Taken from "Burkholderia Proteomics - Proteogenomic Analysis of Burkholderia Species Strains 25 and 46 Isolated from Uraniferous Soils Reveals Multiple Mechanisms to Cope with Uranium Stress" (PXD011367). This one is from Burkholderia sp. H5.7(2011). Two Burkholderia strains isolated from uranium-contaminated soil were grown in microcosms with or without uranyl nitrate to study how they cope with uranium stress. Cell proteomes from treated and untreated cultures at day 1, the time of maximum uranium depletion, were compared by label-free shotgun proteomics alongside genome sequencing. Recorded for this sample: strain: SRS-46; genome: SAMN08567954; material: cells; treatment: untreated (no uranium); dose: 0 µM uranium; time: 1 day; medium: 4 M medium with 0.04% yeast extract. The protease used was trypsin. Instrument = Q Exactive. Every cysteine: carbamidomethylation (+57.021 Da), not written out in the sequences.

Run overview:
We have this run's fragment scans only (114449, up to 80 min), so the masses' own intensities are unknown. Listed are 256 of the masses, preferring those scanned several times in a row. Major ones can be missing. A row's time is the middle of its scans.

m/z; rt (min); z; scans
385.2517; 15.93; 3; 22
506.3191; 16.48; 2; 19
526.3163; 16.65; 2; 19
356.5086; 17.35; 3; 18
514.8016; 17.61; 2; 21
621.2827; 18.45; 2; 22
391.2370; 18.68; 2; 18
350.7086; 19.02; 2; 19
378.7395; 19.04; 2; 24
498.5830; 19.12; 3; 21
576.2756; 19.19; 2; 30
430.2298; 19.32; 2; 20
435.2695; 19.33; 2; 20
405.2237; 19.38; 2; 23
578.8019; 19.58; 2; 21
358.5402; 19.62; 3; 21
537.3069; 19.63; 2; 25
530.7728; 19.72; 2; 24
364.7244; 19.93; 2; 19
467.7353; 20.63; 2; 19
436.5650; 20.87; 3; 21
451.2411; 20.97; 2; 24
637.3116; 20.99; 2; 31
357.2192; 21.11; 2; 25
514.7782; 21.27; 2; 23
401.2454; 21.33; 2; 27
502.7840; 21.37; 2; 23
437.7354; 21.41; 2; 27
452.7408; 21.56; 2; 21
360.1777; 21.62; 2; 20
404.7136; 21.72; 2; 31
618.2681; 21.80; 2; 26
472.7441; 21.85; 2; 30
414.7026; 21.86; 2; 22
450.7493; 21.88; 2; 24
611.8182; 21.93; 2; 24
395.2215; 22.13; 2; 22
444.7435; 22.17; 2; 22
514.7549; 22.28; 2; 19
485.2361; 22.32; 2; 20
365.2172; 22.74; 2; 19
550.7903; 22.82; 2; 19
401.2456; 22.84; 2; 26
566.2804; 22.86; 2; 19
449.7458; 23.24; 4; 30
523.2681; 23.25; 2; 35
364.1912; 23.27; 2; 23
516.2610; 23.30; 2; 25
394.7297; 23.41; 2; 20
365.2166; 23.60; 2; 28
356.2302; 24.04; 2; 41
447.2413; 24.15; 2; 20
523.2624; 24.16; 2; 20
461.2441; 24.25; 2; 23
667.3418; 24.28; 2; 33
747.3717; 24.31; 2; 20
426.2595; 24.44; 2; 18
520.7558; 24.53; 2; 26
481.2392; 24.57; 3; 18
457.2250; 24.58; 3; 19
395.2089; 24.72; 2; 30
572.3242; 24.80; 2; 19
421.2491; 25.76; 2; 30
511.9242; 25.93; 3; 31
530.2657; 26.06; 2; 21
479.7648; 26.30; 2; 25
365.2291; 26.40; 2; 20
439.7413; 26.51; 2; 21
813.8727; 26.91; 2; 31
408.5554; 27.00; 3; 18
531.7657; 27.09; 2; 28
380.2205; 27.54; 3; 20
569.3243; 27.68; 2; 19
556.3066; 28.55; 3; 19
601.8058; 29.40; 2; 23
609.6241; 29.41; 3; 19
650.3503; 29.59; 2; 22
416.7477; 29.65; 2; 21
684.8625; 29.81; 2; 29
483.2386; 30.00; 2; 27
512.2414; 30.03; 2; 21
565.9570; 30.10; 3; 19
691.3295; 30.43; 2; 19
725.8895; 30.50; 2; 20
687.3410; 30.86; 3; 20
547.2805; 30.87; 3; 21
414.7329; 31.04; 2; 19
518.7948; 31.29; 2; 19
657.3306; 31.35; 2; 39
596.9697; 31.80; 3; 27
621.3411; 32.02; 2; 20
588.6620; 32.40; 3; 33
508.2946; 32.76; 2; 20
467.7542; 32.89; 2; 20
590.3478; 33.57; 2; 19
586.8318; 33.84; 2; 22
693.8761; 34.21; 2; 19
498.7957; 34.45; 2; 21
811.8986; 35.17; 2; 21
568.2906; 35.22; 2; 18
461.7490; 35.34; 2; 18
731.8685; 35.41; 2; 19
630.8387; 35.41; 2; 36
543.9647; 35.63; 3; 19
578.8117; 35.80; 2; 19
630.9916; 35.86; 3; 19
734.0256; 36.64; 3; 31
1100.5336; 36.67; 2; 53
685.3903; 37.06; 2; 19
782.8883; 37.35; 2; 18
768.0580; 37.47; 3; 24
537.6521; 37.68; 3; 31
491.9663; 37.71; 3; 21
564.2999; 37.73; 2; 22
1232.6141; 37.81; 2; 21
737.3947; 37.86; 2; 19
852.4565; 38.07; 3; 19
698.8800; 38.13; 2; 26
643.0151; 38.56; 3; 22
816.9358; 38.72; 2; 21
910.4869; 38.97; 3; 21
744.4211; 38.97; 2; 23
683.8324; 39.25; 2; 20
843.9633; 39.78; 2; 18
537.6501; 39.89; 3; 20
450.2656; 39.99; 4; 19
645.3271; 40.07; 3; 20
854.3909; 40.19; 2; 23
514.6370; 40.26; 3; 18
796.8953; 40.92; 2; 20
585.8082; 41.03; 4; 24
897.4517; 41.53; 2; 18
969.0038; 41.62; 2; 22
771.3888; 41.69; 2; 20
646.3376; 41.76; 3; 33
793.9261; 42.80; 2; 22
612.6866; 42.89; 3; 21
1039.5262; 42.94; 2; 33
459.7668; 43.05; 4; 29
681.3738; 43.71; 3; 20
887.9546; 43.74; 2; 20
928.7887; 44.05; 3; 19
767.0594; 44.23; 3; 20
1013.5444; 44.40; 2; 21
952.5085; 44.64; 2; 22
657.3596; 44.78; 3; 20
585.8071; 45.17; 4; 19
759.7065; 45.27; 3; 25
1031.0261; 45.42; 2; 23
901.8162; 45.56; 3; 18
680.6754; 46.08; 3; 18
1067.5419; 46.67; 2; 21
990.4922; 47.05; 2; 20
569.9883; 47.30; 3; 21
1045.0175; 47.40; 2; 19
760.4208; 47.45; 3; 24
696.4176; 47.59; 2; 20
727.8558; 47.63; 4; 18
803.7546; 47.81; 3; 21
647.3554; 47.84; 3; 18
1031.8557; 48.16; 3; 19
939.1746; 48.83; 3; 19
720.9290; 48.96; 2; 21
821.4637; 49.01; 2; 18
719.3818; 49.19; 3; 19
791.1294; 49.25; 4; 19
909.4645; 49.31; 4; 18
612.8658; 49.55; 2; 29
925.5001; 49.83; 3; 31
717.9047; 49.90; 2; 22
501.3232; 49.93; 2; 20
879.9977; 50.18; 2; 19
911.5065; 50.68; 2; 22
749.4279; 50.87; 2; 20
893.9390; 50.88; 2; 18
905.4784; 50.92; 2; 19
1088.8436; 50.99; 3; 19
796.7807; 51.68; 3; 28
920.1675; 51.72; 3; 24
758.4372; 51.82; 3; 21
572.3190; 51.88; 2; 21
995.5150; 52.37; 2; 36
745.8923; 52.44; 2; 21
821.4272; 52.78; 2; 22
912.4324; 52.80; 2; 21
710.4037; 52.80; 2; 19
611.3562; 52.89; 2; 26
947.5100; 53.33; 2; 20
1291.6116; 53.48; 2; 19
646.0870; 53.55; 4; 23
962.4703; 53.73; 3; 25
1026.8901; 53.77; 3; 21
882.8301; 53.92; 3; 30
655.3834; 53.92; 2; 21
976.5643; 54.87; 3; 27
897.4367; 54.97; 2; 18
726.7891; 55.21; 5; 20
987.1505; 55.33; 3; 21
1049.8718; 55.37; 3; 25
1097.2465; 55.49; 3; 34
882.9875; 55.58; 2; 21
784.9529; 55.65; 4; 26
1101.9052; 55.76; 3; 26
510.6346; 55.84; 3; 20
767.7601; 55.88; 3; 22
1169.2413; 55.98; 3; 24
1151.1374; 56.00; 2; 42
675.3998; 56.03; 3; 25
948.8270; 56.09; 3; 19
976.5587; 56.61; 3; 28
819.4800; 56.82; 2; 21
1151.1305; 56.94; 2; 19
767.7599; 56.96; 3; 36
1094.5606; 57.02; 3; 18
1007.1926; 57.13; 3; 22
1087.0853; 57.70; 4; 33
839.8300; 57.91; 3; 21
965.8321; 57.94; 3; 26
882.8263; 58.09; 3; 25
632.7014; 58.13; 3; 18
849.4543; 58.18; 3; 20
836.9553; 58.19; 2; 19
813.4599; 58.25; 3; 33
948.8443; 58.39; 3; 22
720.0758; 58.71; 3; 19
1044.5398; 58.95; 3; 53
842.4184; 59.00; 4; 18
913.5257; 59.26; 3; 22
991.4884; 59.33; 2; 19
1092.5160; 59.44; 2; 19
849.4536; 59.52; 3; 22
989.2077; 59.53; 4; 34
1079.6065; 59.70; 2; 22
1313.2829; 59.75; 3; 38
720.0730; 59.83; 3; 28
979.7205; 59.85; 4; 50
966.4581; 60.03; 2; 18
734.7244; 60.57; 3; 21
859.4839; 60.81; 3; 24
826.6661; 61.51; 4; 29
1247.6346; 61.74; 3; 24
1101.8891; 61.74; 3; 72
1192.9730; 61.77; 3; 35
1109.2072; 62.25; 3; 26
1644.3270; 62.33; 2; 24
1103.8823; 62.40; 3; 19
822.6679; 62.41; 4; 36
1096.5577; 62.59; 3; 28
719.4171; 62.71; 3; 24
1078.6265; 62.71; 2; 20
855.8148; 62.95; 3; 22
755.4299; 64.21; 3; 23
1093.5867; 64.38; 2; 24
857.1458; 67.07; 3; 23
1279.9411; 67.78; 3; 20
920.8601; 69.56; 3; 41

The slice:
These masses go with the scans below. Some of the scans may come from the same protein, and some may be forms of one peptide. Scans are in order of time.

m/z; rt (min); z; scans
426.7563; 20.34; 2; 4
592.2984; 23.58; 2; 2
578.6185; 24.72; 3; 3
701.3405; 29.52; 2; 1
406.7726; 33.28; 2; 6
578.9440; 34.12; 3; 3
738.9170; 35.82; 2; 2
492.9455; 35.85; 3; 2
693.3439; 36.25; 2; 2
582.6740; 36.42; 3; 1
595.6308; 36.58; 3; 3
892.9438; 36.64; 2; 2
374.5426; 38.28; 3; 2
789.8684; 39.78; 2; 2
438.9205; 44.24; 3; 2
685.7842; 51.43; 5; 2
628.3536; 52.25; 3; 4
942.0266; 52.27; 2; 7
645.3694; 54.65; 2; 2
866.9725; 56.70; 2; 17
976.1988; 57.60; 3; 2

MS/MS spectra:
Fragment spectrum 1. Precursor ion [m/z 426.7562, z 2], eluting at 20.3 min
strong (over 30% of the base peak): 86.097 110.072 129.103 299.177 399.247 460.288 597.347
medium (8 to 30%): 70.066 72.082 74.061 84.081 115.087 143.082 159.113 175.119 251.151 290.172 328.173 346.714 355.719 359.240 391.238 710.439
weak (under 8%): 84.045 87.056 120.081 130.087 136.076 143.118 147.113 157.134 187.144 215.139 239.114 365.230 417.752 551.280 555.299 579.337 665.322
Marked peaks:
y1 +R: 175.119
y3 +AL: 359.240
y4 +T: 460.288
y5 +H: 597.347
y5^2+: 299.177
y6^2+ +L: 355.719
y7^2+ +A: 391.238
b2 +AA: 143.082
y5-H2O: 579.337
y5-H2O^2+: 290.172
y6-H2O^2+: 346.714
a2: 115.087
parent-H2O^2+: 417.752
internal-HT: 239.114
internal-LH: 251.151
T immonium: 74.061
L/I immonium: 86.097
H immonium: 110.072
Proposed peptide: AALHTALR (confidence 99%)

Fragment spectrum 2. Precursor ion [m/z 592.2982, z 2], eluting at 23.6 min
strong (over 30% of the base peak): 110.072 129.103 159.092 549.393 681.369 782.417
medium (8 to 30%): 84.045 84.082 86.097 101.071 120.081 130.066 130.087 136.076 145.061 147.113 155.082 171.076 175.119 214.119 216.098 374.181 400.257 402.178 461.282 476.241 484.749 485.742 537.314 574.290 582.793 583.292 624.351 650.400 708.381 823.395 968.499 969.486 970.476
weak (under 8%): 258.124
Marked peaks:
y1 +R: 175.119
y4 +TGK: 461.282
y5 +Y: 624.351
y6 +G: 681.369
y7 +T: 782.417
y8 +W: 968.499
y8^2+: 484.749
b2 +SG: 145.061
b3 +A: 216.098
b4 +W: 402.178
y8-NH3^2+: 476.241
a4: 374.181
parent-H2O^2+: 583.292
internal-AW: 258.124
K-NH3 immonium: 84.082
Y immonium: 136.076
W immonium: 159.092
Proposed peptide: SGAWTGYTGKR (confidence 98%)

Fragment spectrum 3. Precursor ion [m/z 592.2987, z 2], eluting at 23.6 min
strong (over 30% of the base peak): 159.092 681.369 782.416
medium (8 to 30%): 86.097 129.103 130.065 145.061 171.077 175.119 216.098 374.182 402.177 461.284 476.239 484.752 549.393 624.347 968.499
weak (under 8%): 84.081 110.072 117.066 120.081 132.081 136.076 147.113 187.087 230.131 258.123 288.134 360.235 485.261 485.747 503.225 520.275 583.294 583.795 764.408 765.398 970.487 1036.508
Same precursor as scan 2 and at about the same time. Shared peaks include scan 2's b4, y1, y4, y5, y6, y7, y8 and y8^2+.
Marked peaks:
y1 +R: 175.119
y3 +GK: 360.235
y4 +T: 461.284
y5 +Y: 624.347
y6 +G: 681.369
y7 +T: 782.416
y8 +W: 968.499
y8^2+: 484.752
y9^2+ +A: 520.275
b2 +SG: 145.061
b3 +A: 216.098
b4 +W: 402.177
b5 +T: 503.225
y7-H2O: 764.408
y8-NH3^2+: 476.239
a2: 117.066
a4: 374.182
parent-H2O^2+: 583.294
internal-AW-CO: 230.131
internal-AW: 258.123
internal-WT: 288.134
K-NH3 immonium: 84.081
Y immonium: 136.076
W immonium: 159.092
parent-H2O^2+ 13C: 583.795
Proposed peptide: SGAWTGYTGKR (confidence 99%)

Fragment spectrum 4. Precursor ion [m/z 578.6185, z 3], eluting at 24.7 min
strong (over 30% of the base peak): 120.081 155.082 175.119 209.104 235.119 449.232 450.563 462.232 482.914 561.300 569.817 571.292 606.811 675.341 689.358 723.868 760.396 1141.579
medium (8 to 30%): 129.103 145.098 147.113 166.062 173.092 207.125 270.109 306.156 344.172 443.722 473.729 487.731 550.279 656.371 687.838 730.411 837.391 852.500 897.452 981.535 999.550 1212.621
Marked peaks: none
Proposed peptide: unassigned

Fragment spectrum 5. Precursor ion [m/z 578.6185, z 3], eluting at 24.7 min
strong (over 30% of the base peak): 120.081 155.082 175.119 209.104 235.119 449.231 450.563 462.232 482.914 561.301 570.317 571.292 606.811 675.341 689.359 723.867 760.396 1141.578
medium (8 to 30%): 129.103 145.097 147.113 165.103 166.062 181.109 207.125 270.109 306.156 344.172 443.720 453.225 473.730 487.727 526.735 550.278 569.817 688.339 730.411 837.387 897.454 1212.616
Marked peaks: none
Proposed peptide: no reliable match

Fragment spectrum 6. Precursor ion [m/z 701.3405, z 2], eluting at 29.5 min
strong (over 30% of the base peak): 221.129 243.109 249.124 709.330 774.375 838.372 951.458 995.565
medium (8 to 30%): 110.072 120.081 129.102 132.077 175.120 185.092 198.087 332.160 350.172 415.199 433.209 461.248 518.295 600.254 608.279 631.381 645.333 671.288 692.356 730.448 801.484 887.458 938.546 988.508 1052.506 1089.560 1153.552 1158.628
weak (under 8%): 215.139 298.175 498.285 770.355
Marked peaks:
y1 +R: 175.120
y4 +TNA: 461.248
y5 +M(+15.99): 608.279
y6 +T: 709.330
y7 +E: 838.372
y8 +L: 951.458
y9 +T: 1052.506
y10 +T: 1153.552
b2 +TF: 249.124
b3 +T: 350.172
y6-CH4SO: 645.333
y7-CH4SO: 774.375
y8-CH4SO: 887.458
y9-CH4SO: 988.508
y10-CH4SO: 1089.560
b3-H2O: 332.160
b4-H2O: 433.209
a2: 221.129
internal-TL: 215.139
F immonium: 120.081
Proposed peptide: TFTTLETM(+15.99)TNAR (confidence 99%)

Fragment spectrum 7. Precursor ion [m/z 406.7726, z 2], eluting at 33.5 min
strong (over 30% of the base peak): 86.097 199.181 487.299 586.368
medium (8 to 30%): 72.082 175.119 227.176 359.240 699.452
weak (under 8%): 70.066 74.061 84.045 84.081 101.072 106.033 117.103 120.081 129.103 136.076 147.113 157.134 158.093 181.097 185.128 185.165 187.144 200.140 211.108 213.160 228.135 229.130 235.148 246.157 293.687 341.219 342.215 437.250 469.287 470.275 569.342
Marked peaks:
y1 +R: 175.119
y2 +A: 246.157
y3 +L: 359.240
y4 +Q: 487.299
y5 +V: 586.368
y5^2+: 293.687
y6 +L: 699.452
b2 +LL: 227.176
y1-NH3: 158.093
y2-NH3: 229.130
y3-NH3: 342.215
y4-H2O: 469.287
y4-NH3: 470.275
y5-NH3: 569.342
a2: 199.181
internal-LA-CO: 157.134
internal-LA: 185.128
internal-LV-CO: 185.165
internal-VQ-CO: 200.140
internal-LV: 213.160
internal-VQ: 228.135
internal-LVQ: 341.219
V immonium: 72.082
Q-NH3 immonium: 84.045
L/I immonium: 86.097
Q immonium: 101.072
Proposed peptide: LLVQLAR (confidence 90%)

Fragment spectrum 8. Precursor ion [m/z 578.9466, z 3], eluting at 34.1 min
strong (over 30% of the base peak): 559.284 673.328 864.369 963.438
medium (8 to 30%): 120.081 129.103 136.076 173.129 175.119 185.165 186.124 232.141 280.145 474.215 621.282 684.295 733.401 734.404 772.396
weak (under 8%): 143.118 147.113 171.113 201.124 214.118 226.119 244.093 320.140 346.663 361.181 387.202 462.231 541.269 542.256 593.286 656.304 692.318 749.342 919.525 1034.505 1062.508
Marked peaks:
y1 +R: 175.119
y2 +G: 232.141
y3 +E: 361.181
y4 +T: 462.231
y5 +P: 559.284
y5^2+: 280.145
y6 +N: 673.328
y7 +V: 772.396
b4: 474.215
b5 +F: 621.282
b6 +A: 692.318
b6^2+: 346.663
b7 +G: 749.342
b8 +D: 864.369
b9 +V: 963.438
b10 +V: 1062.508
y5-H2O: 541.269
y5-NH3: 542.256
y6-NH3: 656.304
a5: 593.286
a10: 1034.505
internal-VN-CO: 186.124
internal-VN: 214.118
internal-AGD: 244.093
F immonium: 120.081
Proposed peptide: RDAMFAGDVVNPTEGR (confidence 99%)

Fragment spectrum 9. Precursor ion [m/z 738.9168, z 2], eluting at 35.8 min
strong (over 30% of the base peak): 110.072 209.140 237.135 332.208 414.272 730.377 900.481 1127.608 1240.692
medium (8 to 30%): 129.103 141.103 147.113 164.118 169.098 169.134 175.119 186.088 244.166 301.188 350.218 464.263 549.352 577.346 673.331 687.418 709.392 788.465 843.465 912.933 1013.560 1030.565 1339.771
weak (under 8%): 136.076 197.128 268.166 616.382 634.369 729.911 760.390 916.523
Marked peaks:
y1 +K: 147.113
y2 +P: 244.166
y3 +G: 301.188
y4 +L: 414.272
y8: 730.377
y9 +I: 843.465
y10 +G: 900.481
y11 +I: 1013.560
y12 +N: 1127.608
y13 +I: 1240.692
y14 +V: 1339.771
b2 +HV: 237.135
b3 +I: 350.218
b4 +N: 464.263
b5 +I: 577.346
b6 +G: 634.369
y1-H2O: 129.103
b3-H2O: 332.208
a2: 209.140
a5: 549.352
parent-H2O^2+: 729.911
internal-LGP: 268.166
H immonium: 110.072
Proposed peptide: HVINIGIGGSDLGPK (confidence 99%)

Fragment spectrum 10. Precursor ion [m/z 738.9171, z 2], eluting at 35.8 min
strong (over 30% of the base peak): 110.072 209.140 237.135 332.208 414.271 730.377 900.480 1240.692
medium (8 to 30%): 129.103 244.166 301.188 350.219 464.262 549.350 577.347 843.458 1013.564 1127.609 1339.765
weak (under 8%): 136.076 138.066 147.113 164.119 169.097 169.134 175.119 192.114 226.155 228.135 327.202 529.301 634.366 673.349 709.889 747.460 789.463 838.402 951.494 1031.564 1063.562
Same precursor as scan 9 and at about the same time. Shared peaks include scan 9's y4, y8, y9, y10, y11, y12, y13 and y14.
Marked peaks:
y1 +K: 147.113
y2 +P: 244.166
y3 +G: 301.188
y4 +L: 414.271
y5 +D: 529.301
y7 +GS: 673.349
y8 +G: 730.377
y9 +I: 843.458
y10 +G: 900.480
y11 +I: 1013.564
y12 +N: 1127.609
y13 +I: 1240.692
y14 +V: 1339.765
b2 +HV: 237.135
b3 +I: 350.219
b4 +N: 464.262
b5 +I: 577.347
b6 +G: 634.366
b7 +I: 747.460
b11: 1063.562
y1-H2O: 129.103
y2-H2O: 226.155
b3-H2O: 332.208
a2: 209.140
a5: 549.350
internal-IN: 228.135
internal-VIN: 327.202
H immonium: 110.072
Proposed peptide: HVINIGIGGSDLGPK (confidence 99%)

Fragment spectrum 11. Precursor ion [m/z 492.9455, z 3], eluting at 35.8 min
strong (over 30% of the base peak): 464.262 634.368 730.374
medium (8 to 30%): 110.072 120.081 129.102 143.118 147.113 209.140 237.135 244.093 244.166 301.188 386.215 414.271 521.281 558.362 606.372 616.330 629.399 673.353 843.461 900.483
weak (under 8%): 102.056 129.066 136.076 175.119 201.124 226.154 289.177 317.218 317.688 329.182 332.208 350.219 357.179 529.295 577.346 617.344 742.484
The same neutral mass as scan 9, in a different charge state and at about the same time. The peaks in common include scan 9's b6, y1, y2, y3, y4, y8, y9 and y10.
Marked peaks:
y1 +K: 147.113
y2 +P: 244.166
y3 +G: 301.188
y4 +L: 414.271
y5 +D: 529.295
y6 +S: 616.330
y7 +G: 673.353
y8 +G: 730.374
y9 +I: 843.461
y10 +G: 900.483
b2 +HV: 237.135
b3 +I: 350.219
b4 +N: 464.262
b5 +I: 577.346
b5^2+: 289.177
b6 +G: 634.368
b6^2+: 317.688
y1-H2O: 129.102
y2-H2O: 226.154
y8-NH3^2+: 357.179
b3-H2O: 332.208
a2: 209.140
a6: 606.372
H immonium: 110.072
Proposed peptide: HVINIGIGGSDLGPK (confidence 99%)
Likely also present: AGDIAAAVGLK [z=2] - b2 129.066, b3 244.093, y3 317.218, y6 558.362, y7 629.399, y8 742.484

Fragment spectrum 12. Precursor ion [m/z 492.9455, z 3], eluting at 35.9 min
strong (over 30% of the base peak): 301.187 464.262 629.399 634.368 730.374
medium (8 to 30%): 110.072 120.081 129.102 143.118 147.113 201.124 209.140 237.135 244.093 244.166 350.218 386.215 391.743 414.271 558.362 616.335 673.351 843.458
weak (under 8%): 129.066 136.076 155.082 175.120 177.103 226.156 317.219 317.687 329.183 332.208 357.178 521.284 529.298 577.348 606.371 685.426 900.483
The same precursor as scan 11 and at about the same time. The peaks in common include scan 11's y3, y4, y5, y6, y7, y8, y9 and y10.
Marked peaks:
y1 +K: 147.113
y2 +P: 244.166
y3 +G: 301.187
y4 +L: 414.271
y5 +D: 529.298
y6 +S: 616.335
y7 +G: 673.351
y8 +G: 730.374
y9 +I: 843.458
y10 +G: 900.483
b2 +HV: 237.135
b3 +I: 350.218
b4 +N: 464.262
b5 +I: 577.348
b6 +G: 634.368
b6^2+: 317.687
y1-H2O: 129.102
y2-H2O: 226.156
y8-NH3^2+: 357.178
b3-H2O: 332.208
a2: 209.140
a6: 606.371
internal-GP: 155.082
H immonium: 110.072
Proposed peptide: HVINIGIGGSDLGPK (confidence 99%)
Likely also present: AGDIAAAVGLK [z=2] - b2 129.066, b3 244.093, y3 317.219, y6 558.362, y7 629.399

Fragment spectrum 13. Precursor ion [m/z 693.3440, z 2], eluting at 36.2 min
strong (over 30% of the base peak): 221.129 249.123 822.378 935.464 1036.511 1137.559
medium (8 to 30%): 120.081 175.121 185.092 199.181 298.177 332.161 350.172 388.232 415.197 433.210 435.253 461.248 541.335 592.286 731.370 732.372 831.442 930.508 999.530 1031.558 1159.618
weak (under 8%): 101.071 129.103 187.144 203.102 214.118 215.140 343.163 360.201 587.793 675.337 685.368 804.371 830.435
Relative to scan 6, the neutral mass is about 15.99 Da lighter. Shared peaks include scan 6's b2, b3, y1 and y4. Moved by the same mass: that scan's y5 to 592.286, y7 to 822.378, y8 to 935.464, y9 to 1036.511, y10 to 1137.559.
Marked peaks:
y1 +R: 175.121
y3 +NA: 360.201
y4 +T: 461.248
y5 +M: 592.286
y7 +ET: 822.378
y8 +L: 935.464
y9 +T: 1036.511
y10 +T: 1137.559
b2 +TF: 249.123
b3 +T: 350.172
y7-H2O: 804.371
b3-H2O: 332.161
b4-H2O: 433.210
b6-H2O: 675.337
a2: 221.129
internal-TT-H2O: 185.092
internal-TL-CO: 187.144
internal-TT: 203.102
internal-TL: 215.140
F immonium: 120.081
Proposed peptide: TFTTLETMTNAR (confidence 99%)

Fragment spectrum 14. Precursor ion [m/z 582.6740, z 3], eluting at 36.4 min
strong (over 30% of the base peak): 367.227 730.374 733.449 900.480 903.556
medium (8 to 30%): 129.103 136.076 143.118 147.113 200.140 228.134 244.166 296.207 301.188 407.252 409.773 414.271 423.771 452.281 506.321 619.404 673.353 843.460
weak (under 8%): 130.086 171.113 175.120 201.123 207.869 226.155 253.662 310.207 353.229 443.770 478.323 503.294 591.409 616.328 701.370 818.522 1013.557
Against scan 10, this peptide measures about 269.18 Da heavier. Shared peaks include scan 10's y2, y3, y4, y7, y8, y9, y10 and y11. Moved by the same mass: scan 10's b2 to 506.321 (b4 here), b3 to 619.404 (b5 here), b4 to 733.449 (b6 here), b6 to 903.556 (b8 here).
Marked peaks:
y1 +K: 147.113
y2 +P: 244.166
y3 +G: 301.188
y4 +L: 414.271
y6 +SD: 616.328
y7 +G: 673.353
y8 +G: 730.374
y9 +I: 843.460
y10 +G: 900.480
y11 +I: 1013.557
b3 +IRH: 407.252
b4 +V: 506.321
b4^2+: 253.662
b5 +I: 619.404
b5^2+: 310.207
b6 +N: 733.449
b6^2+: 367.227
b7^2+ +I: 423.771
b8 +G: 903.556
b8^2+: 452.281
y1-H2O: 129.103
y1-NH3: 130.086
y2-H2O: 226.155
b8-NH3^2+: 443.770
a4: 478.323
a5: 591.409
internal-IG-CO: 143.118
internal-IG: 171.113
internal-IN-CO: 200.140
internal-IN: 228.134
Proposed peptide: IRHVINIGIGGSDLGPK (confidence 99%)

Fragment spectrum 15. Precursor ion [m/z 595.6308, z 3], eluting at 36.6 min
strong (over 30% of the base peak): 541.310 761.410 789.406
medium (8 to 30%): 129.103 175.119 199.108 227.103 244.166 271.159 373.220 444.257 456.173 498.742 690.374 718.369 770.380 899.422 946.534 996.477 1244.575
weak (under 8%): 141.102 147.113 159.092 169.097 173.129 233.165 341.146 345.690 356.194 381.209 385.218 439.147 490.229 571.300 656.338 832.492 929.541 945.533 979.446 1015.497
Marked peaks:
y1 +R: 175.119
y3 +PT: 373.220
y4 +A: 444.257
y5 +P: 541.310
y5^2+: 271.159
y6 +D: 656.338
y7 +N: 770.380
y8 +E: 899.422
y9 +P: 996.477
y9^2+: 498.742
b3 +LRD: 385.218
b4 +W: 571.300
b5 +F: 718.369
b6 +A: 789.406
b8 +PE: 1015.497
b10 +ND: 1244.575
y3-NH3: 356.194
y9-NH3: 979.446
y9-NH3^2+: 490.229
a5: 690.374
a6: 761.410
internal-AP-CO: 141.102
internal-AP: 169.097
internal-PT: 199.108
internal-PE: 227.103
internal-PEN: 341.146
internal-PEND: 456.173
W immonium: 159.092
Proposed peptide: LRDWFAPENDPAPTR (confidence 99%)

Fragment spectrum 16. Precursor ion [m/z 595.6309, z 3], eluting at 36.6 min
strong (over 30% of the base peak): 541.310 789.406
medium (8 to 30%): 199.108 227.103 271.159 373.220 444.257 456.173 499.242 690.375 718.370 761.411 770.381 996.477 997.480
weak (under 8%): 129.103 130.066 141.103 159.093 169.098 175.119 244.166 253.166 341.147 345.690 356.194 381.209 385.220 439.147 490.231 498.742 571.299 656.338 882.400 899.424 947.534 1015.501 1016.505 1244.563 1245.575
The same precursor as scan 15 and at about the same time. Shared peaks include that scan's y4, y5, y5^2+, y6, y7, y8, y9 and y9^2+.
Marked peaks:
y1 +R: 175.119
y3 +PT: 373.220
y4 +A: 444.257
y5 +P: 541.310
y5^2+: 271.159
y6 +D: 656.338
y7 +N: 770.381
y8 +E: 899.424
y9 +P: 996.477
y9^2+: 498.742
b3 +LRD: 385.220
b4 +W: 571.299
b5 +F: 718.370
b6 +A: 789.406
b8 +PE: 1015.501
b10 +ND: 1244.563
y3-NH3: 356.194
y8-NH3: 882.400
y9-NH3^2+: 490.231
b2-NH3: 253.166
a5: 690.375
a6: 761.411
internal-AP-CO: 141.103
internal-AP: 169.098
internal-PT: 199.108
internal-PE: 227.103
internal-PEN: 341.147
internal-PEND: 456.173
W immonium: 159.093
y9^2+ 13C: 499.242
y9 13C: 997.480
Proposed peptide: LRDWFAPENDPAPTR (confidence 99%)

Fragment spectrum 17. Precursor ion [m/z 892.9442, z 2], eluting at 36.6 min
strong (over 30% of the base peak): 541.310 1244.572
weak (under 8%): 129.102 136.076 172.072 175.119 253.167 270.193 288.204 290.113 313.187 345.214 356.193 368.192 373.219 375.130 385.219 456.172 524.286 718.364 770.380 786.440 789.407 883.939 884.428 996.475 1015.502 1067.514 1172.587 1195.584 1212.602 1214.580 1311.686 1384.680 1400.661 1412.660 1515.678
The same neutral mass as scan 16, in a different charge state and at about the same time. Shared peaks include scan 16's b6, b8, b10, y1, y3, y5, y7 and y9.
Marked peaks:
y1 +R: 175.119
y3 +PT: 373.219
y5 +PA: 541.310
y7 +ND: 770.380
y9 +PE: 996.475
y10 +A: 1067.514
y11 +F: 1214.580
y12 +W: 1400.661
y13 +D: 1515.678
b2 +LR: 270.193
b3 +D: 385.219
b5 +WF: 718.364
b6 +A: 789.407
b8 +PE: 1015.502
b10 +ND: 1244.572
b12 +PA: 1412.660
y3-NH3: 356.193
y5-NH3: 524.286
b2-NH3: 253.167
b3-NH3: 368.192
parent-H2O^2+: 883.939
parent-NH3^2+: 884.428
internal-PEND: 456.172
Proposed peptide: LRDWFAPENDPAPTR (confidence 99%)

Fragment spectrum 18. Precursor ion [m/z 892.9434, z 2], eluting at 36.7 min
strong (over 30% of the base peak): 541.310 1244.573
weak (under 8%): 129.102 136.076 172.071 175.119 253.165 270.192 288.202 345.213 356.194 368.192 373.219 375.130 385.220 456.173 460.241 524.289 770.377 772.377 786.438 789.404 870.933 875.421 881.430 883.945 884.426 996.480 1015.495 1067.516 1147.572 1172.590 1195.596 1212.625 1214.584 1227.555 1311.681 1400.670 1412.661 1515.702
The same neutral mass as scan 16, at another charge and at about the same time. Shared peaks include that scan's b6, b8, b10, y1, y3, y5, y7 and y9.
Marked peaks:
y1 +R: 175.119
y3 +PT: 373.219
y5 +PA: 541.310
y7 +ND: 770.377
y9 +PE: 996.480
y10 +A: 1067.516
y11 +F: 1214.584
y12 +W: 1400.670
y13 +D: 1515.702
b2 +LR: 270.192
b3 +D: 385.220
b6 +WFA: 789.404
b8 +PE: 1015.495
b10 +ND: 1244.573
b12 +PA: 1412.661
y3-NH3: 356.194
y5-NH3: 524.289
b2-NH3: 253.165
b3-NH3: 368.192
b6-NH3: 772.377
b10-NH3: 1227.555
parent-H2O^2+: 883.945
parent-NH3^2+: 884.426
internal-PEND: 456.173
Proposed peptide: LRDWFAPENDPAPTR (confidence 99%)

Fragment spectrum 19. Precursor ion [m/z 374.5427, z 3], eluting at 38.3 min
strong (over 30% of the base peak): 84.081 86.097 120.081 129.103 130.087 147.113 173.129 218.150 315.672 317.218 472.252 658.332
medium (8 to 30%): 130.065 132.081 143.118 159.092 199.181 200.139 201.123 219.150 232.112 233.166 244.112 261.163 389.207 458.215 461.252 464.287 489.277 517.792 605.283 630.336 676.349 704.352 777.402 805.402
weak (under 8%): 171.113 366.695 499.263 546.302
Marked peaks:
y1 +K: 147.113
y2 +A: 218.150
y3 +V: 317.218
y4 +F: 464.287
y7^2+ +RDW: 461.252
y8^2+ +L: 517.792
b2 +SL: 201.123
b4 +RD: 472.252
b5 +W: 658.332
b6 +F: 805.402
y1-H2O: 129.103
y1-NH3: 130.087
y2-H2O: 200.139
a2: 173.129
a5: 630.336
a6: 777.402
internal-VA-CO: 143.118
internal-VA: 171.113
internal-RDW: 458.215
internal-RDWF: 605.283
K-NH3 immonium: 84.081
L/I immonium: 86.097
F immonium: 120.081
W immonium: 159.092
Proposed peptide: SLRDWFVAK (confidence 99%)

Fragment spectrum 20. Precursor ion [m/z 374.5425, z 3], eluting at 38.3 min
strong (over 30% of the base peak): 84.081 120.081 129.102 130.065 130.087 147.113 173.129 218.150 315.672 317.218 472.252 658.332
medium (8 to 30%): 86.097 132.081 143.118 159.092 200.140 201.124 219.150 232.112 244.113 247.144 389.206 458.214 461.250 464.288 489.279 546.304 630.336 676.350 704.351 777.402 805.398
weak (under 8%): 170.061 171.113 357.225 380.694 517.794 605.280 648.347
The same precursor as scan 19 and at about the same time. The peaks in common include that scan's b5, b6, y1, y2, y3, y4, y7^2+ and y8^2+.
Marked peaks:
y1 +K: 147.113
y2 +A: 218.150
y3 +V: 317.218
y4 +F: 464.288
y7^2+ +RDW: 461.250
y8^2+ +L: 517.794
b2 +SL: 201.124
b3 +R: 357.225
b4 +D: 472.252
b5 +W: 658.332
b6 +F: 805.398
y1-H2O: 129.102
y1-NH3: 130.087
y2-H2O: 200.140
a2: 173.129
a5: 630.336
a6: 777.402
internal-VA-CO: 143.118
internal-VA: 171.113
internal-FV-CO: 219.150
internal-FV: 247.144
internal-RDW: 458.214
internal-RDWF: 605.280
K-NH3 immonium: 84.081
L/I immonium: 86.097
F immonium: 120.081
W immonium: 159.092
Proposed peptide: SLRDWFVAK (confidence 99%)

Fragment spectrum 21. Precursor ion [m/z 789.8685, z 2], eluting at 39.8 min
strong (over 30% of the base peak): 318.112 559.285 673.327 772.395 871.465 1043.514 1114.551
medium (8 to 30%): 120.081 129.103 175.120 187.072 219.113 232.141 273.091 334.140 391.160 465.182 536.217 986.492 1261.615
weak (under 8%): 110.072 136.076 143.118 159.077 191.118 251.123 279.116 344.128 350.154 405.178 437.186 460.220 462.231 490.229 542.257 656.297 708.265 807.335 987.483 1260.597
Relative to scan 8, this peptide measures about 156.10 Da lighter. Recurring here: that scan's y1, y2, y4, y5, y6 and y7. Shifted by that mass: that scan's b4 to 318.112 (b3 here), b5 to 465.182 (b4 here), b6 to 536.217 (b5 here), b8 to 708.265 (b7 here), b9 to 807.335 (b8 here).
Marked peaks:
y1 +R: 175.120
y2 +G: 232.141
y4 +TE: 462.231
y5 +P: 559.285
y6 +N: 673.327
y7 +V: 772.395
y8 +V: 871.465
y9 +D: 986.492
y10 +G: 1043.514
y11 +A: 1114.551
y12 +F: 1261.615
b2 +DA: 187.072
b3 +M: 318.112
b4 +F: 465.182
b5 +A: 536.217
b7 +GD: 708.265
b8 +V: 807.335
y5-NH3: 542.257
y6-NH3: 656.297
a2: 159.077
a4: 437.186
internal-FA-CO: 191.118
internal-FA: 219.113
internal-MF-CO: 251.123
internal-MF: 279.116
internal-AMF: 350.154
internal-FAGD: 391.160
F immonium: 120.081
Proposed peptide: DAMFAGDVVNPTEGR (confidence 99%)

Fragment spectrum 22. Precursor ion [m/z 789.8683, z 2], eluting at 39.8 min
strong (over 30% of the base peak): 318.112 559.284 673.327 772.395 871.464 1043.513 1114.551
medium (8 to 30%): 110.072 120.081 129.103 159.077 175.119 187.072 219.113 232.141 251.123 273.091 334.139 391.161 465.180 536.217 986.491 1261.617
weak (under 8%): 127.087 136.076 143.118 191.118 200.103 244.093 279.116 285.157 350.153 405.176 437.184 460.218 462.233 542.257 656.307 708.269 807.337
Same precursor as scan 21 and at about the same time. Recurring here: that scan's y5, y6, y7, y8, y9, y10, y11 and y12.
Marked peaks:
y1 +R: 175.119
y2 +G: 232.141
y4 +TE: 462.233
y5 +P: 559.284
y6 +N: 673.327
y7 +V: 772.395
y8 +V: 871.464
y9 +D: 986.491
y10 +G: 1043.513
y11 +A: 1114.551
y12 +F: 1261.617
b2 +DA: 187.072
b3 +M: 318.112
b4 +F: 465.180
b5 +A: 536.217
b7 +GD: 708.269
b8 +V: 807.337
y5-NH3: 542.257
y6-NH3: 656.307
a2: 159.077
a4: 437.184
internal-FA-CO: 191.118
internal-FA: 219.113
internal-AGD: 244.093
internal-MF-CO: 251.123
internal-MF: 279.116
internal-AMF: 350.153
internal-FAGD: 391.161
F immonium: 120.081
Proposed peptide: DAMFAGDVVNPTEGR (confidence 99%)

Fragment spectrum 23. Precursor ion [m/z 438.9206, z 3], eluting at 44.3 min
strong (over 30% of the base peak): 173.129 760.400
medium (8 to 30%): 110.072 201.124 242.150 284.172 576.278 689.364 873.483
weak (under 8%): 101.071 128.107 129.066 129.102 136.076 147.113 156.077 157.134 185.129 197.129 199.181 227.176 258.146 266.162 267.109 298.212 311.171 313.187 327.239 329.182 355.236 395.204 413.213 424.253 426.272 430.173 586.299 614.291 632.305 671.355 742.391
Marked peaks:
y1 +K: 147.113
y2 +H: 284.172
y3 +E: 413.213
y4 +Y: 576.278
y5 +L: 689.364
y6 +A: 760.400
y7 +I: 873.483
b2 +SL: 201.124
b3 +G: 258.146
b4 +A: 329.182
y1-H2O: 129.102
y2-H2O: 266.162
y3-H2O: 395.204
y5-H2O: 671.355
y6-H2O: 742.391
b4-H2O: 311.171
b5-H2O: 424.253
a2: 173.129
internal-GA-CO: 101.071
internal-GA: 129.066
internal-AL-CO: 157.134
internal-AL: 185.129
internal-LI-CO: 199.181
internal-LI: 227.176
internal-LGA: 242.150
internal-EH: 267.109
internal-ALI: 298.212
internal-LGAL: 355.236
internal-YEH: 430.173
H immonium: 110.072
Y immonium: 136.076
Proposed peptide: SLGALIALYEHK (confidence 99%)

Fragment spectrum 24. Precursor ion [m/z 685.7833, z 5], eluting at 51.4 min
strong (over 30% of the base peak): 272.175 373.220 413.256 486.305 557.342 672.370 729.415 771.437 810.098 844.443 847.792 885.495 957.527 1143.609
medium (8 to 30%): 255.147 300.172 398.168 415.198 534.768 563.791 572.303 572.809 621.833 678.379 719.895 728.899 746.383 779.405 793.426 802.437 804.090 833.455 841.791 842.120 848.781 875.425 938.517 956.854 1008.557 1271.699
Marked peaks:
y2 +PR: 272.175
y3 +T: 373.220
y4 +L: 486.305
y5 +A: 557.342
y6 +D: 672.370
y7 +V: 771.437
b11: 1008.557
b13^2+ +PH: 621.833
b14^2+ +L: 678.379
b15^2+ +T: 728.899
b16^2+ +F: 802.437
b24^3+: 810.098
b25^3+ +L: 847.792
b26^3+ +L: 885.495
b28^3+ +VD: 956.854
y2-NH3: 255.147
b15-H2O^2+: 719.895
b16-H2O^2+: 793.426
internal-PGNE: 398.168
Proposed peptide: KVAGPGNEALAPHLTFPGNRPTTTLLVDALTPR (confidence 90%)
Likely also present: LLWLDPTVDGLK [z=2] - b3 413.256, y7 729.415, y8 844.443, y9 957.527, y10 1143.609

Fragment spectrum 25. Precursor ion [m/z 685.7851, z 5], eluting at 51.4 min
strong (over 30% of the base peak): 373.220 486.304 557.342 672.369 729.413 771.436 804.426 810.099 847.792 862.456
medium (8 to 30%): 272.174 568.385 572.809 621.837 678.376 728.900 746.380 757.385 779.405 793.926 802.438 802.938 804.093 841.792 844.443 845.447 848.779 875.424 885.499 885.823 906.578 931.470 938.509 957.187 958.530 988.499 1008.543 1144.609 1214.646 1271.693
Same precursor as scan 24 and at about the same time. Shared peaks include scan 24's b24^3+, b25^3+, y2, y3, y4, y5, y6 and y7.
Marked peaks:
y2 +PR: 272.174
y3 +T: 373.220
y4 +L: 486.304
y5 +A: 557.342
y6 +D: 672.369
y7 +V: 771.436
b11: 1008.543
b13^2+ +PH: 621.837
b14^2+ +L: 678.376
b15^2+ +T: 728.900
b16^2+ +F: 802.438
b24^2+: 1214.646
b24^3+: 810.099
b25^3+ +L: 847.792
b16-NH3^2+: 793.926
b16^2+ 13C: 802.938
Proposed peptide: KVAGPGNEALAPHLTFPGNRPTTTLLVDALTPR (confidence 90%)

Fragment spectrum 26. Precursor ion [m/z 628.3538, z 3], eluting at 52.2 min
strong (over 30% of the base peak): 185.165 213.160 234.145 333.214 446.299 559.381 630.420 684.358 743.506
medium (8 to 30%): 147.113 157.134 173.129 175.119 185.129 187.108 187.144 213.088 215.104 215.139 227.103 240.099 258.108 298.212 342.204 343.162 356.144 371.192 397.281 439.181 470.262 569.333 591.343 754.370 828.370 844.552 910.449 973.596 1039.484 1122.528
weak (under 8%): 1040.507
Marked peaks:
y1 +K: 147.113
y2 +S: 234.145
y3 +V: 333.214
y4 +I: 446.299
y5 +I: 559.381
y6 +A: 630.420
y7 +L: 743.506
y8 +T: 844.552
y9 +E: 973.596
b2 +VL: 213.160
b3 +E: 342.204
b4 +Q: 470.262
b5 +V: 569.333
b6 +D: 684.358
b8 +PE: 910.449
y4-NH3^2+: 215.139
y11-H2O^2+: 591.343
b10-H2O: 1122.528
a2: 185.165
internal-LA-CO: 157.134
internal-LA: 185.129
internal-VS: 187.108
internal-DP: 213.088
internal-VD: 215.104
internal-PE: 227.103
internal-EQ-H2O: 240.099
internal-EQ: 258.108
internal-LAI: 298.212
internal-QVD: 343.162
internal-PEE: 356.144
internal-LEQ: 371.192
internal-AIIV: 397.281
Proposed peptide: VLEQVDPEETLAIIVSK (confidence 99%)

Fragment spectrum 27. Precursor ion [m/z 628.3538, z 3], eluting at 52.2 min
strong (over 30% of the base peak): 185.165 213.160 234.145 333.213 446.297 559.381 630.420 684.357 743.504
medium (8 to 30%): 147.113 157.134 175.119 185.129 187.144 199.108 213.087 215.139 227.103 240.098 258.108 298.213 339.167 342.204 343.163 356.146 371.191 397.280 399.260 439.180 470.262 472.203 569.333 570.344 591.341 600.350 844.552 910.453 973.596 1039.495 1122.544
Same precursor as scan 26 and at about the same time. The peaks in common include that scan's y2, y3, y4, y5, y6, y7, y8 and y9.
Marked peaks:
y1 +K: 147.113
y2 +S: 234.145
y3 +V: 333.213
y4 +I: 446.297
y5 +I: 559.381
y6 +A: 630.420
y7 +L: 743.504
y8 +T: 844.552
y9 +E: 973.596
y11^2+ +PE: 600.350
b2 +VL: 213.160
b3 +E: 342.204
b4 +Q: 470.262
b5 +V: 569.333
b6 +D: 684.357
b8 +PE: 910.453
b9 +E: 1039.495
y4-NH3^2+: 215.139
y11-H2O^2+: 591.341
a2: 185.165
internal-LA-CO: 157.134
internal-LA: 185.129
internal-PE-CO: 199.108
internal-DP: 213.087
internal-PE: 227.103
internal-EQ-H2O: 240.098
internal-EQ: 258.108
internal-LAI: 298.213
internal-QVD: 343.163
internal-PEE: 356.146
internal-LEQ: 371.191
internal-AIIV: 397.280
internal-TLAI: 399.260
internal-EQVD: 472.203
Proposed peptide: VLEQVDPEETLAIIVSK (confidence 99%)

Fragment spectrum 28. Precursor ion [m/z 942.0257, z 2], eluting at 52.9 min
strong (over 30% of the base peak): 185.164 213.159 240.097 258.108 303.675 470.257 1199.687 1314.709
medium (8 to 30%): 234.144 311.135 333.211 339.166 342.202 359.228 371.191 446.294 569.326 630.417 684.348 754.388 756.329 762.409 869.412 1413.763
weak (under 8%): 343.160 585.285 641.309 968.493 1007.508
Same neutral mass as scan 26, in a different charge state. Shared peaks include that scan's b3, b4, b5, b6, y2, y3, y4 and y6.
Marked peaks:
y2 +SK: 234.144
y3 +V: 333.211
y4 +I: 446.294
y6 +AI: 630.417
y11: 1199.687
y12 +D: 1314.709
y13 +V: 1413.763
b2 +VL: 213.159
b3 +E: 342.202
b4 +Q: 470.257
b5 +V: 569.326
b6 +D: 684.348
y14-H2O^2+: 762.409
a2: 185.164
internal-EQ-H2O: 240.097
internal-EQ: 258.108
internal-QVD: 343.160
internal-LEQ: 371.191
internal-PEETLA: 641.309
Proposed peptide: VLEQVDPEETLAIIVSK (confidence 99%)

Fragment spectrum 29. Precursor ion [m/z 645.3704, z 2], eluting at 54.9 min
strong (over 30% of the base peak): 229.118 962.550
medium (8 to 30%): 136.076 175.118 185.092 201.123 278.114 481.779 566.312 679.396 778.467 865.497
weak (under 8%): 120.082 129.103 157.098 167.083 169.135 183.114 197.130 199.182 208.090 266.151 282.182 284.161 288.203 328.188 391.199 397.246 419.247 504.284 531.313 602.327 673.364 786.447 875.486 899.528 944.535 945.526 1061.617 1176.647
Marked peaks:
y1 +R: 175.118
y2 +L: 288.203
y3 +M: 419.247
y4 +F: 566.312
y5 +L: 679.396
y6 +V: 778.467
y7 +S: 865.497
y8 +P: 962.550
y8^2+: 481.779
y9 +V: 1061.617
y9^2+: 531.313
y10 +D: 1176.647
b2 +LD: 229.118
b3 +V: 328.188
y8-H2O: 944.535
y8-NH3: 945.526
a2: 201.123
internal-PS-CO: 157.098
internal-PS-H2O: 167.083
internal-VP-CO: 169.135
internal-PS: 185.092
internal-VP: 197.130
internal-VPS-H2O: 266.151
internal-VPS: 284.161
internal-PSVL: 397.246
F immonium: 120.082
Proposed peptide: LDVPSVLFMLR (confidence 99%)

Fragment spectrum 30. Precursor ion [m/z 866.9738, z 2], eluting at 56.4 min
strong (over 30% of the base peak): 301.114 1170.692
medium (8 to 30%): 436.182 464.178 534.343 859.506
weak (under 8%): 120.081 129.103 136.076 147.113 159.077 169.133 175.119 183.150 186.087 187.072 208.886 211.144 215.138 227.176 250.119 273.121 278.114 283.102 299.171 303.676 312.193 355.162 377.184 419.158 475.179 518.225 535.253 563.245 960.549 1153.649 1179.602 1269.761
Marked peaks:
y1 +R: 175.119
y4 +FLV: 534.343
y7 +PID: 859.506
y8 +T: 960.549
y10 +PL: 1170.692
y11 +V: 1269.761
b2 +DA: 187.072
b3 +N: 301.114
b4 +Y: 464.178
b5 +V: 563.245
b3-H2O: 283.102
a2: 159.077
a3: 273.121
a4: 436.182
a5: 535.253
internal-PL-CO: 183.150
internal-AN: 186.087
internal-PL: 211.144
internal-LT: 215.138
internal-NY-CO: 250.119
internal-NY: 278.114
internal-PLT: 312.193
internal-NYV: 377.184
F immonium: 120.081
Y immonium: 136.076
Proposed peptide: DANYVPLTPIDFLVR (confidence 99%)

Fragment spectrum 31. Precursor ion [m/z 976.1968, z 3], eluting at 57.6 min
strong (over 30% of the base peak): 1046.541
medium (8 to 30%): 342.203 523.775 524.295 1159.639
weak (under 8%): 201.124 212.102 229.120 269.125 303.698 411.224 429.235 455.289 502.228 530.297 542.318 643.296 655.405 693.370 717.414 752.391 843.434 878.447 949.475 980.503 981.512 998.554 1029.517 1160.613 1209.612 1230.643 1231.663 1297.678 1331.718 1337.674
Marked peaks:
y4: 530.297
y5 +Y: 693.370
y6^2+ +Q: 411.224
y7 +G: 878.447
y8 +A: 949.475
y9 +P: 1046.541
y9^2+: 523.775
y10 +L: 1159.639
y11 +A: 1230.643
y12 +T: 1331.718
b2 +ID: 229.120
b3 +L: 342.203
b4 +L: 455.289
b5 +S: 542.318
b6 +L: 655.405
b10: 998.554
b13 +LAD: 1297.678
y9-NH3: 1029.517
b10-NH3: 981.512
a2: 201.124
internal-DLLS: 429.235
Proposed peptide: IDLLSLTNGALADLGQTALPAGQYQQVR (confidence 99%)

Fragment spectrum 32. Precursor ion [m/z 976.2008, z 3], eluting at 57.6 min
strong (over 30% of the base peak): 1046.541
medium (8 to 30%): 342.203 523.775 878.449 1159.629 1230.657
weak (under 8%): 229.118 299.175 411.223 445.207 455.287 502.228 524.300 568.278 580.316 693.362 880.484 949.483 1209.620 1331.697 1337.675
The same precursor as scan 31 and at about the same time. Recurring here: scan 31's y6^2+, y7, y8, y9, y9^2+, y10, y11 and y12.
Marked peaks:
y5: 693.362
y6^2+ +Q: 411.223
y7 +G: 878.449
y8 +A: 949.483
y9 +P: 1046.541
y9^2+: 523.775
y10 +L: 1159.629
y10^2+: 580.316
y11 +A: 1230.657
y12 +T: 1331.697
b2 +ID: 229.118
b3 +L: 342.203
b4 +L: 455.287
b5-H2O: 524.300
Proposed peptide: IDLLSLTNGALADLGQTALPAGQYQQVR (confidence 90%)

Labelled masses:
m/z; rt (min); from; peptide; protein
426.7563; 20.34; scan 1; AALHTALR; pgi
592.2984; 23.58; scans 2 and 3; SGAWTGYTGKR; pgi
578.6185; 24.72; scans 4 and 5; unknown; -
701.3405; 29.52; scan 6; TFTTLETM(+15.99)TNAR; pgi
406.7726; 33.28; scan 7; LLVQLAR; a variant or close relative of pgi
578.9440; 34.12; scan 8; RDAMFAGDVVNPTEGR; pgi
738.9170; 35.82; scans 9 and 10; HVINIGIGGSDLGPK; pgi
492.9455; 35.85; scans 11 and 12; HVINIGIGGSDLGPK; pgi
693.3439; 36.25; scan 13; TFTTLETMTNAR; pgi
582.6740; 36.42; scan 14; IRHVINIGIGGSDLGPK; pgi
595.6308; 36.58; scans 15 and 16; LRDWFAPENDPAPTR; pgi
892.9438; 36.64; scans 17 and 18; LRDWFAPENDPAPTR; pgi
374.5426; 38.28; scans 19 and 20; SLRDWFVAK; pgi
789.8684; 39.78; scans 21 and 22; DAMFAGDVVNPTEGR; pgi
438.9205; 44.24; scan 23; SLGALIALYEHK; pgi
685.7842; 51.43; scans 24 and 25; KVAGPGNEALAPHLTFPGNRPTTTLLVDALTPR; pgi
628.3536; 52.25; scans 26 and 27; VLEQVDPEETLAIIVSK; pgi
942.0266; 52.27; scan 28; VLEQVDPEETLAIIVSK; pgi
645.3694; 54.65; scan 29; LDVPSVLFMLR; Acyl-CoA synthetase (A0A2S8J1R6)
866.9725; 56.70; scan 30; DANYVPLTPIDFLVR; Acyl-CoA synthetase (A0A2S8J1R6)
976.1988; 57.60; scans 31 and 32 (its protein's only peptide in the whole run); IDLLSLTNGALADLGQTALPAGQYQQVR; DUF4382 domain-containing protein (A0A2S8I0C7) (rests on one peptide)

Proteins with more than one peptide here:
- Scans 1, 2, 3, 6, 7, 8, 9, 10, 11, 12, 13, 14, 15, 16, 17, 18, 19, 20, 21, 22, 23, 24, 25, 26, 27 and 28: 13 peptides of Glucose-6-phosphate isomerase (pgi, A0AA40UZ99, Burkholderia ubonensis) or of its close relatives.
- Scans 29 and 30: 2 peptides of Acyl-CoA synthetase (C5615_04775, A0A2S8J1R6, Burkholderia cepacia). These scans cover residues 13-27 and 103-113 of its 550 residues.